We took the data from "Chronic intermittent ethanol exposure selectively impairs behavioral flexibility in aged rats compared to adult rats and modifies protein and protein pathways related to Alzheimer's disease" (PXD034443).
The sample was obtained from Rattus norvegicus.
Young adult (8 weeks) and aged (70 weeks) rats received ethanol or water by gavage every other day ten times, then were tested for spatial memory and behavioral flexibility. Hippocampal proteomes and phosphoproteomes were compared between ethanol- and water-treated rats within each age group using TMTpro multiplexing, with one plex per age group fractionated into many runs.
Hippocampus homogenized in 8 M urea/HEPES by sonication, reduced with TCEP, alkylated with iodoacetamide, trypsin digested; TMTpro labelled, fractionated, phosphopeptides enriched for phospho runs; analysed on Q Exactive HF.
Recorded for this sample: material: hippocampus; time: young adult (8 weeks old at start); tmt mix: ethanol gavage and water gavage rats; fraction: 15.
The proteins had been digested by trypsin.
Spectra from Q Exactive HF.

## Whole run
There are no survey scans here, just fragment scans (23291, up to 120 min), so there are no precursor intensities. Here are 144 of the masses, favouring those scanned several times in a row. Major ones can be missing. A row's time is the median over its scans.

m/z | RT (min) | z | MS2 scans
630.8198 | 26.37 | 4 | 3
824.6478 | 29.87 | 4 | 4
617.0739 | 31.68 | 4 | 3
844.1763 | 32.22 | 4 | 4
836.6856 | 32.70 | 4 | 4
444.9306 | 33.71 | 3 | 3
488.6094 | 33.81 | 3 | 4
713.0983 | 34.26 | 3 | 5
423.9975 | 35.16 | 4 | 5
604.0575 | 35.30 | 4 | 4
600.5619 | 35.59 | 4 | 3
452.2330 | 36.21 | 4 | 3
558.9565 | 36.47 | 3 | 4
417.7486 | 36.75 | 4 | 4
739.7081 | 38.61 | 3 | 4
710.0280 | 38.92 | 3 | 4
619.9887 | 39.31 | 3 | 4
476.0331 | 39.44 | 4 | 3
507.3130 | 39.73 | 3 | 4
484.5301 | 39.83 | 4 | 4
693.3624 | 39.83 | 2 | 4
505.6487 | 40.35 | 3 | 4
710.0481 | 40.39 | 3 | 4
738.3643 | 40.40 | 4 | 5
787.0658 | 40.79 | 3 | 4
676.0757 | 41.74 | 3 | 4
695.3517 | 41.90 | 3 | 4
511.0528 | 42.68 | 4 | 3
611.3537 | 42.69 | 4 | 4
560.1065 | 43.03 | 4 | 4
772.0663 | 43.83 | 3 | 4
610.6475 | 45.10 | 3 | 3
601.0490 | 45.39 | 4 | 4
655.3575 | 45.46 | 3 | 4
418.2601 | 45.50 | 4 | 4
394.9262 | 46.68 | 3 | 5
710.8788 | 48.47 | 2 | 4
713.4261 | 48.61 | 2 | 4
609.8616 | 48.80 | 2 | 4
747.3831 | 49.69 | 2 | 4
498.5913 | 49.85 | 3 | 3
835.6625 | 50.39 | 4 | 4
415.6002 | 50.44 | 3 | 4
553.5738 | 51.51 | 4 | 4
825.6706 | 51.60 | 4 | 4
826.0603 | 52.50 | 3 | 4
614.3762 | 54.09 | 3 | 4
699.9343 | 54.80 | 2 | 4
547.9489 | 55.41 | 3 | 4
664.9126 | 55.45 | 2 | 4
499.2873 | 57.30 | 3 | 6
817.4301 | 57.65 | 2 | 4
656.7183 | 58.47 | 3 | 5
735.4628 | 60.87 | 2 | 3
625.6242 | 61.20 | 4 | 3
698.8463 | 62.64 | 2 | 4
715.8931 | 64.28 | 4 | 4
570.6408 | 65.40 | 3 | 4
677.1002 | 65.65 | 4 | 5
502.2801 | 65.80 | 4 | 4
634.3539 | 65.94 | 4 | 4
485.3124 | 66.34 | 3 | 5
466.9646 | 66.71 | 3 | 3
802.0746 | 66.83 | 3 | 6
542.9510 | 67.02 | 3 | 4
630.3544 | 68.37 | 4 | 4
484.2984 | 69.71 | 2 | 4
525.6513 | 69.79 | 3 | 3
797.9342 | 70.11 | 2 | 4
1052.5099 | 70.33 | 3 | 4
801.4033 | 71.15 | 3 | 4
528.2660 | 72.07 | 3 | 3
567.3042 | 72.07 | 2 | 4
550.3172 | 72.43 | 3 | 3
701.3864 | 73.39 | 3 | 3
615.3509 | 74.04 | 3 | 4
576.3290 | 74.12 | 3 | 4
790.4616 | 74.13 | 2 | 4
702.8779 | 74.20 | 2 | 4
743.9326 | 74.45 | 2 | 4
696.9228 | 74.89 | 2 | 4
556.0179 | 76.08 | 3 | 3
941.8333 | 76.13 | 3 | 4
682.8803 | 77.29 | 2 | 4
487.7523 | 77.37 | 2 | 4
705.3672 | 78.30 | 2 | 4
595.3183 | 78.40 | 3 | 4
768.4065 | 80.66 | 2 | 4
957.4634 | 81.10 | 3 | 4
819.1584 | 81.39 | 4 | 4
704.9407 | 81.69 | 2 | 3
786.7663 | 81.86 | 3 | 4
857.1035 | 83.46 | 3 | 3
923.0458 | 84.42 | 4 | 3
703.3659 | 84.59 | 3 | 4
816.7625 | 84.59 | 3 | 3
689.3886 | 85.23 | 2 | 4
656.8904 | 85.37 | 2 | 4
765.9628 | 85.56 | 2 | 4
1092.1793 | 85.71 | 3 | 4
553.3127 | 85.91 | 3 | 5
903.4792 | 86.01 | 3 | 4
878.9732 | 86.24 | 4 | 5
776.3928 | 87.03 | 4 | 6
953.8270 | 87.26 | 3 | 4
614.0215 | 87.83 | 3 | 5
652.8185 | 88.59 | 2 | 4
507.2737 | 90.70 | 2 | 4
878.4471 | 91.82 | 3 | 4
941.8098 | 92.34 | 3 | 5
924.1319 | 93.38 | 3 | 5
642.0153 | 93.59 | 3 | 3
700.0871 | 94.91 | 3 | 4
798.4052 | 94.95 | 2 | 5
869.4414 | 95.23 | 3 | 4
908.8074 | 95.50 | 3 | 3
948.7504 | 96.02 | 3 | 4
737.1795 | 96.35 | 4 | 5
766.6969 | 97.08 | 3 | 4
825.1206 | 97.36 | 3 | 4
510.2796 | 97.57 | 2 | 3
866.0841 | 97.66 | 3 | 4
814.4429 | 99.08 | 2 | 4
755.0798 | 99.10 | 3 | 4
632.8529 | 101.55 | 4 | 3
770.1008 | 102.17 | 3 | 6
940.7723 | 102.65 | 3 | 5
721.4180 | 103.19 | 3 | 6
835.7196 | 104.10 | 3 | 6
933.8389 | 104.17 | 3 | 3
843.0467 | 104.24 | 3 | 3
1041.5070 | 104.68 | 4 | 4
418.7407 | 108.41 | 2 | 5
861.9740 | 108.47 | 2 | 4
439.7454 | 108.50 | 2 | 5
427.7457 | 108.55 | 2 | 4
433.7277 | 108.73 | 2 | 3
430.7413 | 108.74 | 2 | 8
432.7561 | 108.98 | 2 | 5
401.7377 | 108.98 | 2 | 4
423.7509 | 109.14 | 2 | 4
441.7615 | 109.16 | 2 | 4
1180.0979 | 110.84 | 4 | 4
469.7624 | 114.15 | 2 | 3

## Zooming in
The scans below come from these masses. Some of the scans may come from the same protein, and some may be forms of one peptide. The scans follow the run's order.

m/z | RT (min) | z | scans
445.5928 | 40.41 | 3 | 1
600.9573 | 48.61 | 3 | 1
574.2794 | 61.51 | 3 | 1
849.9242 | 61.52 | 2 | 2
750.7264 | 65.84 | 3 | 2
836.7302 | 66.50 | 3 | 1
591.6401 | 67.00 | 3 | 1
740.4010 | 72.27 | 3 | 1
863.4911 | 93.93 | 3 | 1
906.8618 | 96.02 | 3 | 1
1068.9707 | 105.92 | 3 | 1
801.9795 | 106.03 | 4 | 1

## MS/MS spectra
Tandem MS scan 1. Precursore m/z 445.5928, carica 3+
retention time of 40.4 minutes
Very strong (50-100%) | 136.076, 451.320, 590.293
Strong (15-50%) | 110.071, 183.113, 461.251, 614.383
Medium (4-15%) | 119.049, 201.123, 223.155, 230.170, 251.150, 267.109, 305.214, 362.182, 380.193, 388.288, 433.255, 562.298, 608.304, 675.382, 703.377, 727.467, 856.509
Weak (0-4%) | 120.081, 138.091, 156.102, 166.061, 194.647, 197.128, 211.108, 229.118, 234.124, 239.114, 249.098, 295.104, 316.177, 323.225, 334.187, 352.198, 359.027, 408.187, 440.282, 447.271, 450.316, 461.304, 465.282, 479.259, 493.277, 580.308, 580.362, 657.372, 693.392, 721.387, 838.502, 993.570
Annotated peaks:
451.320 → y1
614.383 → y2
727.467 → y3
856.509 → y4
993.570 → y5
229.118 → b2
479.259 → b4
608.304 → b5
721.387 → b6
838.502 → y4-H2O
211.108 → b2-H2O
461.251 → b4-H2O
590.293 → b5-H2O
703.377 → b6-H2O
201.123 → a2
580.308 → a5
693.392 → a6
223.155 → internal-LH-CO
239.114 → internal-HE-CO
249.098 → internal-HE-H2O
251.150 → internal-LH
267.109 → internal-HE
362.182 → internal-LHE-H2O
380.193 → internal-LHE
493.277 → internal-LHEL
110.071 → imm. H
136.076 → imm. Y
305.214 → cleaved tag
Interpretation: EVLHELYK[TMTpro]
Reliability: 99%

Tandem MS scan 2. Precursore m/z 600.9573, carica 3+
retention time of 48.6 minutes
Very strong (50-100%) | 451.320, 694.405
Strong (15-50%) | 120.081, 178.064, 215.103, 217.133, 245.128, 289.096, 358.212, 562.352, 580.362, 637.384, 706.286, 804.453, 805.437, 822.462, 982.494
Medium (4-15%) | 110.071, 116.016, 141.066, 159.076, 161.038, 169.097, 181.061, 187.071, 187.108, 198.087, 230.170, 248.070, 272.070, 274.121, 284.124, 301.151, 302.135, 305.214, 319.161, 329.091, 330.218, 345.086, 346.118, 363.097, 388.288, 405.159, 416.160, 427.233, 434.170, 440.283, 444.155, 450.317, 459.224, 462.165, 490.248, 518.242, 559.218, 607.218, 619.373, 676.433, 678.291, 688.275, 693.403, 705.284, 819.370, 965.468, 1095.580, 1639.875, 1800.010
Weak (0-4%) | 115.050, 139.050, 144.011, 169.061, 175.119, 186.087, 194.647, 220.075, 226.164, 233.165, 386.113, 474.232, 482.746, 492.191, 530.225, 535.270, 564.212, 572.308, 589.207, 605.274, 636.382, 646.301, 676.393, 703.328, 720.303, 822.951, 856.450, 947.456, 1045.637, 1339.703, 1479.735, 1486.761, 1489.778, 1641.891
Annotated peaks:
451.320 → y1
226.164 → y1 2+
580.362 → y2
637.384 → y3
694.405 → y4
822.462 → y5
982.494 → y6
1095.580 → y7
1339.703 → y9
215.103 → b2
302.135 → b3
462.165 → b4
559.218 → b5
706.286 → b6
819.370 → b7
562.352 → y2-H2O
619.373 → y3-H2O
676.393 → y4-H2O
804.453 → y5-H2O
805.437 → y5-NH3
965.468 → y6-NH3
482.746 → y6-H2O 2+
284.124 → b3-H2O
444.155 → b4-H2O
688.275 → b6-H2O
187.108 → a2
434.170 → a4
678.291 → a6
115.050 → internal-GG
159.076 → internal-GE-CO
169.061 → internal-GE-H2O
186.087 → internal-QG
187.071 → internal-GE
217.133 → internal-PF-CO
220.075 → internal-SC[Carbamidomethyl]-CO
245.128 → internal-PF
248.070 → internal-SC[Carbamidomethyl]
274.121 → internal-IC[Carbamidomethyl]
289.096 → internal-C[Carbamidomethyl]Q
345.086 → internal-DSC[Carbamidomethyl]-H2O
346.118 → internal-C[Carbamidomethyl]QG
358.212 → internal-PFI
363.097 → internal-DSC[Carbamidomethyl]
405.159 → internal-C[Carbamidomethyl]PF
492.191 → internal-SC[Carbamidomethyl]PF
518.242 → internal-C[Carbamidomethyl]PFI
646.301 → internal-PFIC[Carbamidomethyl]Q
120.081 → imm. F
305.214 → cleaved tag
Interpretation: VDSC[Carbamidomethyl]PFIC[Carbamidomethyl]QGGEK[TMTpro]
Reliability: 99%

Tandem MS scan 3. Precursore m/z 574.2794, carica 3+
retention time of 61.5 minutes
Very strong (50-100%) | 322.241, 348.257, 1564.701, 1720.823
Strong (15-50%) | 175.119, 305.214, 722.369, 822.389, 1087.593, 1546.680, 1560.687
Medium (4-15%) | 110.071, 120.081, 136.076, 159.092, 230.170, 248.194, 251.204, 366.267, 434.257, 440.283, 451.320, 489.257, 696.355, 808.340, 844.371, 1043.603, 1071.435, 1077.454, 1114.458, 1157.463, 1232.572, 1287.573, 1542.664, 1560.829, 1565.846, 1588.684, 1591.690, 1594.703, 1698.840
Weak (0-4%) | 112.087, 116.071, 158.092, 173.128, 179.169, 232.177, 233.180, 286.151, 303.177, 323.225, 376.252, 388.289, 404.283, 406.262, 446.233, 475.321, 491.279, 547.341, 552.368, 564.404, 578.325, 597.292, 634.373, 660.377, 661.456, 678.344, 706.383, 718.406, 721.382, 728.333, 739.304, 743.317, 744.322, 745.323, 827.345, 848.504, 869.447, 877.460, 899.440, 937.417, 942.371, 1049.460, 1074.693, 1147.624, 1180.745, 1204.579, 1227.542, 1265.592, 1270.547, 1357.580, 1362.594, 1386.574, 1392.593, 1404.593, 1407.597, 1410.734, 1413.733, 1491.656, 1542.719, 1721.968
Annotated peaks:
175.119 → y1
303.177 → y2
489.257 → y3
822.389 → y6
1287.573 → y10
434.257 → b1
547.341 → b2
634.373 → b3
899.440 → b5
1232.572 → b8
158.092 → y1-NH3
286.151 → y2-NH3
942.371 → y7-NH3
1157.463 → y9-NH3
1270.547 → y10-NH3
406.262 → a1
1204.579 → a8
1720.823 → precursor
112.087 → imm. R-NH3
120.081 → imm. F
159.092 → imm. W
305.214 → cleaved tag
Interpretation: [TMTpro]-EISQDGFEWQR plus a sodium ion in place of a proton (+21.982 Da), site not determined
Reliability: 90%

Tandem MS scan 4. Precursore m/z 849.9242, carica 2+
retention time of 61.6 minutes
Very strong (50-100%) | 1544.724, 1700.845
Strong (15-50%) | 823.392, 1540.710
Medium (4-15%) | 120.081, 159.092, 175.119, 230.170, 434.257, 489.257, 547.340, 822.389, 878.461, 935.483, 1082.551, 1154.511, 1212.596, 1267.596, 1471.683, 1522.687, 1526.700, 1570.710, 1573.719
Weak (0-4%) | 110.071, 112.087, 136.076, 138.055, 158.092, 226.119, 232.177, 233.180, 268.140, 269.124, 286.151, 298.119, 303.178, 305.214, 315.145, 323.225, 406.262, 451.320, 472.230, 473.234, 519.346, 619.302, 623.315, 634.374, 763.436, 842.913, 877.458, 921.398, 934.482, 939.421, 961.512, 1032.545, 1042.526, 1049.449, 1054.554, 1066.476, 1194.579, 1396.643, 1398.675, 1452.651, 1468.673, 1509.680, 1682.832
Relative to scan 3, the neutral mass is about 21.98 Da lighter. The peaks in common include that scan's b1, b2, b3, y1, y2, y3 and y6. Shifted by that mass: scan 3's b5 to 877.458.
Annotated peaks:
175.119 → y1
303.178 → y2
489.257 → y3
822.389 → y6
434.257 → b1
547.340 → b2
634.374 → b3
877.458 → b5
934.482 → b6
158.092 → y1-NH3
286.151 → y2-NH3
472.230 → y3-NH3
406.262 → a1
519.346 → a2
112.087 → imm. R-NH3
120.081 → imm. F
159.092 → imm. W
305.214 → cleaved tag
Interpretation: [TMTpro]-EISQDGFEWQR
Reliability: 90%

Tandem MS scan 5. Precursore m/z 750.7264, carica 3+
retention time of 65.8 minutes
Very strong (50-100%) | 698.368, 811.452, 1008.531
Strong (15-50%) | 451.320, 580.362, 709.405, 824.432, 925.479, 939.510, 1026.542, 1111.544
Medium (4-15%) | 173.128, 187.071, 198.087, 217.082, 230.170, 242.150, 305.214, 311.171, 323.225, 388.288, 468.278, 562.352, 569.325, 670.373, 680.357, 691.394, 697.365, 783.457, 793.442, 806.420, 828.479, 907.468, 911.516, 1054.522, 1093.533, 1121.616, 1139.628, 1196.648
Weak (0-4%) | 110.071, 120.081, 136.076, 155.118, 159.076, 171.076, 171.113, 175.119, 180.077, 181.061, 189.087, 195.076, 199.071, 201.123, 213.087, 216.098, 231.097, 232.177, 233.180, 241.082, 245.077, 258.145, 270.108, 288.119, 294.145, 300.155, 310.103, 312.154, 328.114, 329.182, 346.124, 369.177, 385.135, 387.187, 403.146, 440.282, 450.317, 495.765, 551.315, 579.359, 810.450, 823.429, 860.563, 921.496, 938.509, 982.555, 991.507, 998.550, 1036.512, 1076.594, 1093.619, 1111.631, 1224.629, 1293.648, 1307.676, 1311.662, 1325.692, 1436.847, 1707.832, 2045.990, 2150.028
Annotated peaks:
451.320 → y1
580.362 → y2
709.405 → y3
824.432 → y4
925.479 → y5
1054.522 → y6
1111.544 → y7
1224.629 → y8
1311.662 → y9
468.278 → b1
569.325 → b2
698.368 → b3
811.452 → b4
939.510 → b5
1026.542 → b6
1139.628 → b7
1196.648 → b8
1325.692 → b9
562.352 → y2-H2O
691.394 → y3-H2O
806.420 → y4-H2O
907.468 → y5-H2O
1036.512 → y6-H2O
1093.533 → y7-H2O
1293.648 → y9-H2O
551.315 → b2-H2O
680.357 → b3-H2O
793.442 → b4-H2O
921.496 → b5-H2O
1008.531 → b6-H2O
1121.616 → b7-H2O
1307.676 → b9-H2O
440.282 → a1
670.373 → a3
783.457 → a4
911.516 → a5
998.550 → a6
1111.631 → a7
159.076 → internal-GE-CO
171.113 → internal-LG
173.128 → internal-SL-CO
187.071 → internal-GE
189.087 → internal-TD-CO
198.087 → internal-QS-H2O
199.071 → internal-TD-H2O
201.123 → internal-SL
213.087 → internal-TE-H2O
216.098 → internal-QS
217.082 → internal-TD
231.097 → internal-TE
242.150 → internal-LQ
245.077 → internal-DE
258.145 → internal-SLG
270.108 → internal-GET-H2O
288.119 → internal-GET
300.155 → internal-LGE
311.171 → internal-LQS-H2O
328.114 → internal-ETD-H2O
329.182 → internal-LQS
346.124 → internal-ETD
387.187 → internal-SLGE
403.146 → internal-GETD
136.076 → imm. Y
305.214 → cleaved tag
Interpretation: [TMTpro]-YTELQSLGETDEEK[TMTpro]
Reliability: 99%

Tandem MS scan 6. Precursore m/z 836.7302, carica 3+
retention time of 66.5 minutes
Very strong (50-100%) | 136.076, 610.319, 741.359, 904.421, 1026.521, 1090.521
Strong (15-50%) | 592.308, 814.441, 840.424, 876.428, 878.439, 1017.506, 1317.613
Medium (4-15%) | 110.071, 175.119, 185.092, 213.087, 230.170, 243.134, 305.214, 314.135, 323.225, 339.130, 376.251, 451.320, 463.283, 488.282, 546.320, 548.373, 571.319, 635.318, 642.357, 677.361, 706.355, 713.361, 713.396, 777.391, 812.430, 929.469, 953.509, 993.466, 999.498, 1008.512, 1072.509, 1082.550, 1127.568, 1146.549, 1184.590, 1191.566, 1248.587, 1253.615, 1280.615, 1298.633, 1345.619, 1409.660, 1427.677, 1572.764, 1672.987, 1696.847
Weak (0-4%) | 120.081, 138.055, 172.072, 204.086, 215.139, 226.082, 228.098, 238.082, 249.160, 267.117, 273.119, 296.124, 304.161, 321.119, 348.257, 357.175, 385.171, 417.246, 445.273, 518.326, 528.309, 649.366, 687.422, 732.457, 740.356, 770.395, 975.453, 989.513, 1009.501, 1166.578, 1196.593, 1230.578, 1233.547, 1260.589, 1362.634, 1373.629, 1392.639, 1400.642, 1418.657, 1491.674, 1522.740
Annotated peaks:
175.119 → y1
304.161 → y2
417.246 → y3
488.282 → y4
635.318 → y5
706.355 → y6
777.391 → y7
878.439 → y8
993.466 → y9
1090.521 → y10
1191.566 → y11
1248.587 → y12
1362.634 → y13
1491.674 → y14
376.251 → b1
463.283 → b2
610.319 → b3
741.359 → b4
904.421 → b5
1017.506 → b6
1146.549 → b7
1260.589 → b8
1317.613 → b9
1418.657 → b10
571.319 → y5-CH4SO
642.357 → y6-CH4SO
713.396 → y7-CH4SO
814.441 → y8-CH4SO
929.469 → y9-CH4SO
975.453 → y9-H2O
1026.521 → y10-CH4SO
1072.509 → y10-H2O
1127.568 → y11-CH4SO
1184.590 → y12-CH4SO
1230.578 → y12-H2O
1298.633 → y13-CH4SO
1427.677 → y14-CH4SO
445.273 → b2-H2O
546.320 → b3-CH4SO
592.308 → b3-H2O
677.361 → b4-CH4SO
840.424 → b5-CH4SO
953.509 → b6-CH4SO
999.498 → b6-H2O
1082.550 → b7-CH4SO
1196.593 → b8-CH4SO
1253.615 → b9-CH4SO
1400.642 → b10-H2O
348.257 → a1
713.361 → a4
876.428 → a5
989.513 → a6
172.072 → internal-NG
185.092 → internal-PD-CO
213.087 → internal-PD
215.139 → internal-LE-CO
243.134 → internal-LE
273.119 → internal-NGT
296.124 → internal-TPD-H2O
314.135 → internal-TPD
357.175 → internal-LEN
385.171 → internal-PDTA
136.076 → imm. Y
305.214 → cleaved tag
Interpretation: [TMTpro]-ASM[Oxidation]MYLENGTPDTAAM[Oxidation]ALER
Reliability: 99%

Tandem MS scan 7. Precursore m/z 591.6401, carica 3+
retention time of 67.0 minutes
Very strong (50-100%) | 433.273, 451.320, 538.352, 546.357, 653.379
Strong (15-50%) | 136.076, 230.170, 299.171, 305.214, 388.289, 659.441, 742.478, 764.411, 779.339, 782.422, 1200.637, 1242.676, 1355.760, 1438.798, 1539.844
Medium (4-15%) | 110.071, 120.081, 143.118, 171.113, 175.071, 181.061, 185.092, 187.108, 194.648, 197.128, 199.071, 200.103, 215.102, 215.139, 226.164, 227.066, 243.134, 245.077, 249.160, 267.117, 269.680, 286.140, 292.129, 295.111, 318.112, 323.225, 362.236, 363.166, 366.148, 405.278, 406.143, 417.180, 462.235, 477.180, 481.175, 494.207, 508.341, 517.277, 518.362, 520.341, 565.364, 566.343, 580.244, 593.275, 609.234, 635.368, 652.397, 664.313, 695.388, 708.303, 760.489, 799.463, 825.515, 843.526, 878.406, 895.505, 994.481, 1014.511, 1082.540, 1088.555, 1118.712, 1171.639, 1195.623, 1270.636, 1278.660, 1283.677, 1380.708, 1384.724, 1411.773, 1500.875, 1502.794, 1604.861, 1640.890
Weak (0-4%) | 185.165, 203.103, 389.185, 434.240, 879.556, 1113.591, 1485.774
Annotated peaks:
451.320 → y1
226.164 → y1 2+
538.352 → y2
269.680 → y2 2+
653.379 → y3
782.422 → y4
895.505 → y5
171.113 → b2
299.171 → b3
462.235 → b4
593.275 → b5
664.313 → b6
779.339 → b7
878.406 → b8
520.341 → y2-H2O
635.368 → y3-H2O
764.411 → y4-H2O
143.118 → a2
434.240 → a4
286.140 → internal-ADV
318.112 → internal-MAD
363.166 → internal-AQY
366.148 → internal-YMA
417.180 → internal-MADV
481.175 → internal-YMAD
494.207 → internal-AQYM
136.076 → imm. Y
305.214 → cleaved tag
Interpretation: VAQYMADVLEDSK[TMTpro]
Reliability: 99%

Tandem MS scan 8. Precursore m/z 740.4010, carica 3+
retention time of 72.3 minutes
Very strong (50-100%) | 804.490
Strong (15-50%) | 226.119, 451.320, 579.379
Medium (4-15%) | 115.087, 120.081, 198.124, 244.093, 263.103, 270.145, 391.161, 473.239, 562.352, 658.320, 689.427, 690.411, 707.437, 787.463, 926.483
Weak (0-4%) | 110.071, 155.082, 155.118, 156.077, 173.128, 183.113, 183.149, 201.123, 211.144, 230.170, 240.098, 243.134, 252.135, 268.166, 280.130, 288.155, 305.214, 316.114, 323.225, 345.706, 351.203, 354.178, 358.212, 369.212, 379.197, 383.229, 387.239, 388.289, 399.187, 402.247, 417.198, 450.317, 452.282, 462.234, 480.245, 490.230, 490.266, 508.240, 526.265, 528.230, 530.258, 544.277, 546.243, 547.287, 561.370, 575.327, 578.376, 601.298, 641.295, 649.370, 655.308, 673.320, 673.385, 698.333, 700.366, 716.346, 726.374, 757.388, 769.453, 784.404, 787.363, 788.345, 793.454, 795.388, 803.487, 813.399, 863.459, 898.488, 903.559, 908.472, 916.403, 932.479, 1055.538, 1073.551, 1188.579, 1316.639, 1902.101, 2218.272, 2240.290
Annotated peaks:
451.320 → y1
579.379 → y2
707.437 → y3
804.490 → y4
903.559 → y5
452.282 → y5 2+
201.123 → b2
288.155 → b3
716.346 → b7
813.399 → b8
926.483 → b9
1073.551 → b10
1188.579 → b11
1316.639 → b12
561.370 → y2-H2O
562.352 → y2-NH3
689.427 → y3-H2O
690.411 → y3-NH3
345.706 → y3-NH3 2+
787.463 → y4-NH3
183.113 → b2-H2O
270.145 → b3-H2O
383.229 → b4-H2O
698.333 → b7-H2O
795.388 → b8-H2O
908.472 → b9-H2O
1055.538 → b10-H2O
173.128 → a2
898.488 → a9
155.082 → internal-GP
183.149 → internal-PL-CO
198.124 → internal-PQ-CO
211.144 → internal-PL
226.119 → internal-PQ
243.134 → internal-IE
244.093 → internal-DQ
263.103 → internal-FD
268.166 → internal-GPL
316.114 → internal-EEG
354.178 → internal-PQQ
358.212 → internal-PLF
391.161 → internal-FDQ
417.198 → internal-SSIE
473.239 → internal-PLFD
490.230 → internal-FDQV
601.298 → internal-PLFDQ
700.366 → internal-PLFDQV
120.081 → imm. F
305.214 → cleaved tag
Interpretation: LSSIEEGPLFDQVPQQK[TMTpro]
Reliability: 99%

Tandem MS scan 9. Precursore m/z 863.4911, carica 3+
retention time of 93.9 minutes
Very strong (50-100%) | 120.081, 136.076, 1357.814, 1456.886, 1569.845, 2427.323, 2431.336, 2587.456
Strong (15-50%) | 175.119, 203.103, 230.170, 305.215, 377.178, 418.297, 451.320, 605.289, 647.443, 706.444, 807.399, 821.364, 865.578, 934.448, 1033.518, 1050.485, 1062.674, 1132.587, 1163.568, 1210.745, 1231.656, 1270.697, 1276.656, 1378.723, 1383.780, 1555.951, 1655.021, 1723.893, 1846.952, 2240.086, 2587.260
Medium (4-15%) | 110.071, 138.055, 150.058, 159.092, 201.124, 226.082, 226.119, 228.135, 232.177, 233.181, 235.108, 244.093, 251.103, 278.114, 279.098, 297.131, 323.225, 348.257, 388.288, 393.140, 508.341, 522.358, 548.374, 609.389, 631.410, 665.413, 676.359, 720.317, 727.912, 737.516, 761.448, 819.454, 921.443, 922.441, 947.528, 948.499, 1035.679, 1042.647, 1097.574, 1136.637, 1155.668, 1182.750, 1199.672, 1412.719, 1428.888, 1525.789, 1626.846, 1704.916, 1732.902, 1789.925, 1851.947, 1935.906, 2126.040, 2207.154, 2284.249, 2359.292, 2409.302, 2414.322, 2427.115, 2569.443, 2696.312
Annotated peaks:
175.119 → y1
377.178 → y3
605.289 → y5
720.317 → y6
821.364 → y7
934.448 → y8
1033.518 → y9
1132.587 → y10
1231.656 → y11
1378.723 → y12
1525.789 → y13
1626.846 → y14
1723.893 → y15
1851.947 → y16
737.516 → b1
865.578 → b2
1210.745 → b5
1357.814 → b6
1456.886 → b7
1555.951 → b8
1655.021 → b9
1182.750 → a5
1428.888 → a7
120.081 → imm. F
305.215 → cleaved tag
Interpretation: [TMTpro]-K[TMTpro]QPTFFVVVLTDIDSDR
Reliability: 99%
Further peaks fit a co-eluting peptide: [TMTpro]-QNEMNELISDSGQNAITSFPS (3+), giving y2 203.103, b3 676.359, b4 807.399, b5 921.443, b6 1050.485, b7 1163.568, b8 1276.656, b15 1935.906

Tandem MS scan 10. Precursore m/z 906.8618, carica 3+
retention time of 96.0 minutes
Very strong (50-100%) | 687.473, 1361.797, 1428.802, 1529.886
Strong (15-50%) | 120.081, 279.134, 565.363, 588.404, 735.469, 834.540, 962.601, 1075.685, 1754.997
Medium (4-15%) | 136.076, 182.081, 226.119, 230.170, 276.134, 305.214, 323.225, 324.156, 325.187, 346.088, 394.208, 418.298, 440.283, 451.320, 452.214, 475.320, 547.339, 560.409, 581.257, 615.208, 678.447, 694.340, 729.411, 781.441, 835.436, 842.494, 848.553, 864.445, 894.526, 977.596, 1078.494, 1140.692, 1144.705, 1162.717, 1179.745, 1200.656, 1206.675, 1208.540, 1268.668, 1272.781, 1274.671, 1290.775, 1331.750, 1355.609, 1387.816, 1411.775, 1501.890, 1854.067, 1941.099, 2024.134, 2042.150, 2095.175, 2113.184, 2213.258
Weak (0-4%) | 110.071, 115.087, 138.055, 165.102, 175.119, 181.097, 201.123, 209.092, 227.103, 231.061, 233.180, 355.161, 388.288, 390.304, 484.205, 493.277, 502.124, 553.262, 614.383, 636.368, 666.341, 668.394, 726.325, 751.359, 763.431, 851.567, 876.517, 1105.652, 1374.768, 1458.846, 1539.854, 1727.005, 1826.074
Annotated peaks:
451.320 → y1
565.363 → y2
678.447 → y3
735.469 → y4
848.553 → y5
977.596 → y6
1105.652 → y7
1331.750 → y9
1428.802 → y10
418.298 → b1
475.320 → b2
588.404 → b3
687.473 → b4
834.540 → b5
962.601 → b6
1075.685 → b7
1162.717 → b8
1290.775 → b9
1387.816 → b10
1411.775 → y10-NH3
1144.705 → b8-H2O
390.304 → a1
560.409 → a3
201.123 → internal-IS
209.092 → internal-PE-H2O
226.119 → internal-QP
227.103 → internal-PE
276.134 → internal-FQ
324.156 → internal-PPE
355.161 → internal-PEQ
452.214 → internal-QPPE
484.205 → internal-PEQE
581.257 → internal-PPEQE
694.340 → internal-PPEQEL
120.081 → imm. F
305.214 → cleaved tag
Interpretation: [TMTpro]-IGIVFQISQPPEQELGINK[TMTpro]
Reliability: 99%

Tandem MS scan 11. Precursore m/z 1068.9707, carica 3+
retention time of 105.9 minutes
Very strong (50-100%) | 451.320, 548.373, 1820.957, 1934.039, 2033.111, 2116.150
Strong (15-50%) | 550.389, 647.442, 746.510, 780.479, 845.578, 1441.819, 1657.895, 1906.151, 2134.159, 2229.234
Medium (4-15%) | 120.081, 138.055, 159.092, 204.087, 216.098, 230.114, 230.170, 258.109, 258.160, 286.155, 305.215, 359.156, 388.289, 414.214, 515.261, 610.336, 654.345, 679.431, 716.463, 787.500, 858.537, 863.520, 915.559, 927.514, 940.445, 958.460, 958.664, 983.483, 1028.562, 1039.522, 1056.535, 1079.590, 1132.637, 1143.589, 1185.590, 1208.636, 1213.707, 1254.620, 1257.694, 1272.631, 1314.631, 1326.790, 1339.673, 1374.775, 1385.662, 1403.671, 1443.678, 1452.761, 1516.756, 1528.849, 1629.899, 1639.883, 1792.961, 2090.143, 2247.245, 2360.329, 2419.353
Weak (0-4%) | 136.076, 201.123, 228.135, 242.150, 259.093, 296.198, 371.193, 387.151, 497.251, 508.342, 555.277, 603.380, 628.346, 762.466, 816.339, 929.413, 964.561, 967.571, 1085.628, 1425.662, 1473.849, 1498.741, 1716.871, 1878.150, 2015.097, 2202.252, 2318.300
Annotated peaks:
451.320 → y1
548.373 → y2
647.442 → y3
746.510 → y4
845.578 → y5
958.664 → y6
967.571 → b3
1213.707 → b5
1326.790 → b6
1441.819 → b7
1528.849 → b8
1657.895 → b9
1820.957 → b10
1934.039 → b11
2033.111 → b12
2134.159 → b13
2247.245 → b14
2360.329 → b15
1639.883 → b9-H2O
2015.097 → b12-H2O
2116.150 → b13-H2O
2229.234 → b14-H2O
1629.899 → a9
1792.961 → a10
201.123 → internal-VT
296.198 → internal-VVP
120.081 → imm. F
136.076 → imm. Y
305.215 → cleaved tag
Interpretation: [TMTpro]-K[TMTpro]DDFVLDSEYLVTLLVVVPK[TMTpro]
Reliability: 99%

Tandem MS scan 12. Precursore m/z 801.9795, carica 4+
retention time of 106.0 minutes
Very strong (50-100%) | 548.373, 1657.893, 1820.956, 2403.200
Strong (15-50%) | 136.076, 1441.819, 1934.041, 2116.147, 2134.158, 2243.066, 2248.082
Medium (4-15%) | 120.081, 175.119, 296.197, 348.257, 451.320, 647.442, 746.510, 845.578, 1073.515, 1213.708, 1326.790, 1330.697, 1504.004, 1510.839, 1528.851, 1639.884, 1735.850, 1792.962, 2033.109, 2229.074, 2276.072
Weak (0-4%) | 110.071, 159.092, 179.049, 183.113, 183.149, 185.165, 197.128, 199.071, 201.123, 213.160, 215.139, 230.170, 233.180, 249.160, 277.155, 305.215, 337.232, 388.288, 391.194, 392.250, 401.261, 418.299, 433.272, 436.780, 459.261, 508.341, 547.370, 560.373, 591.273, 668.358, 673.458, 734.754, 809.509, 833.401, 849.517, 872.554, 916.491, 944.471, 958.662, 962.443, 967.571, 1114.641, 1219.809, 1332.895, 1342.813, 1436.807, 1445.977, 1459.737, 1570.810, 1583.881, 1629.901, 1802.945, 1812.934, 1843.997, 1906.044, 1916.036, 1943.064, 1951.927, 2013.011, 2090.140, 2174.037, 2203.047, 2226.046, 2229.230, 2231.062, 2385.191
The same neutral mass as scan 11, at another charge and at about the same time. The peaks in common include that scan's b12, b13, y1, y2, y3, y4, y5 and y6.
Annotated peaks:
451.320 → y1
548.373 → y2
647.442 → y3
746.510 → y4
845.578 → y5
958.662 → y6
967.571 → b3
1114.641 → b4
1213.708 → b5
1326.790 → b6
1441.819 → b7
1528.851 → b8
1657.893 → b9
1820.956 → b10
1934.041 → b11
2033.109 → b12
2134.158 → b13
1510.839 → b8-H2O
1639.884 → b9-H2O
1802.945 → b10-H2O
1916.036 → b11-H2O
2116.147 → b13-H2O
2229.230 → b14-H2O
1629.901 → a9
1792.962 → a10
1906.044 → a11
183.113 → internal-VT-H2O
185.165 → internal-VL-CO
197.128 → internal-VP
201.123 → internal-VT
213.160 → internal-VL
215.139 → internal-TL
249.160 → internal-YL-CO
277.155 → internal-YL
296.197 → internal-VVP
120.081 → imm. F
136.076 → imm. Y
305.215 → cleaved tag
Interpretation: [TMTpro]-K[TMTpro]DDFVLDSEYLVTLLVVVPK[TMTpro]
Reliability: 99%

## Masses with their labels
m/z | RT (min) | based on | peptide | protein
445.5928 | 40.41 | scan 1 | EVLHELYK[TMTpro] | Atp6v1c1
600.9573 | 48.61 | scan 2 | VDSC[Carbamidomethyl]PFIC[Carbamidomethyl]QGGEK[TMTpro] | Map4
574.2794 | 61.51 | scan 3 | [TMTpro]-EISQDGFEWQR plus a sodium ion in place of a proton (+21.982 Da), site not determined | Map4
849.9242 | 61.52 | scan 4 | [TMTpro]-EISQDGFEWQR | Map4
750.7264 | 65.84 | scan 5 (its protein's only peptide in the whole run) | [TMTpro]-YTELQSLGETDEEK[TMTpro] | Mrps23 (rests on one peptide)
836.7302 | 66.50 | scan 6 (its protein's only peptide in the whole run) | [TMTpro]-ASM[Oxidation]MYLENGTPDTAAM[Oxidation]ALER | Napg (rests on one peptide)
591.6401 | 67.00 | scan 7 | VAQYMADVLEDSK[TMTpro] | Atp6v1c1
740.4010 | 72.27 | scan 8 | LSSIEEGPLFDQVPQQK[TMTpro] | Map4
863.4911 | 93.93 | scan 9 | [TMTpro]-K[TMTpro]QPTFFVVVLTDIDSDR | Sbf2
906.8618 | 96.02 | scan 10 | [TMTpro]-IGIVFQISQPPEQELGINK[TMTpro] | Arfgef1
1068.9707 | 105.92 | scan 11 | [TMTpro]-K[TMTpro]DDFVLDSEYLVTLLVVVPK[TMTpro] | Atp6v1c1
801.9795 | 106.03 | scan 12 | [TMTpro]-K[TMTpro]DDFVLDSEYLVTLLVVVPK[TMTpro] | Atp6v1c1

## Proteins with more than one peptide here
- Scans 1, 7, 11 and 12: 3 peptides of V-type proton ATPase subunit C 1 (Atp6v1c1, Q5FVI6). These scans cover residues 72-84, 172-191 and 333-340 of its 382 residues.
- Scans 2, 3, 4 and 8: 3 peptides of Microtubule-associated protein (Map4, A0A8I5ZRQ1). These scans cover residues 37-47, 280-296 and 448-460 of its 904 residues.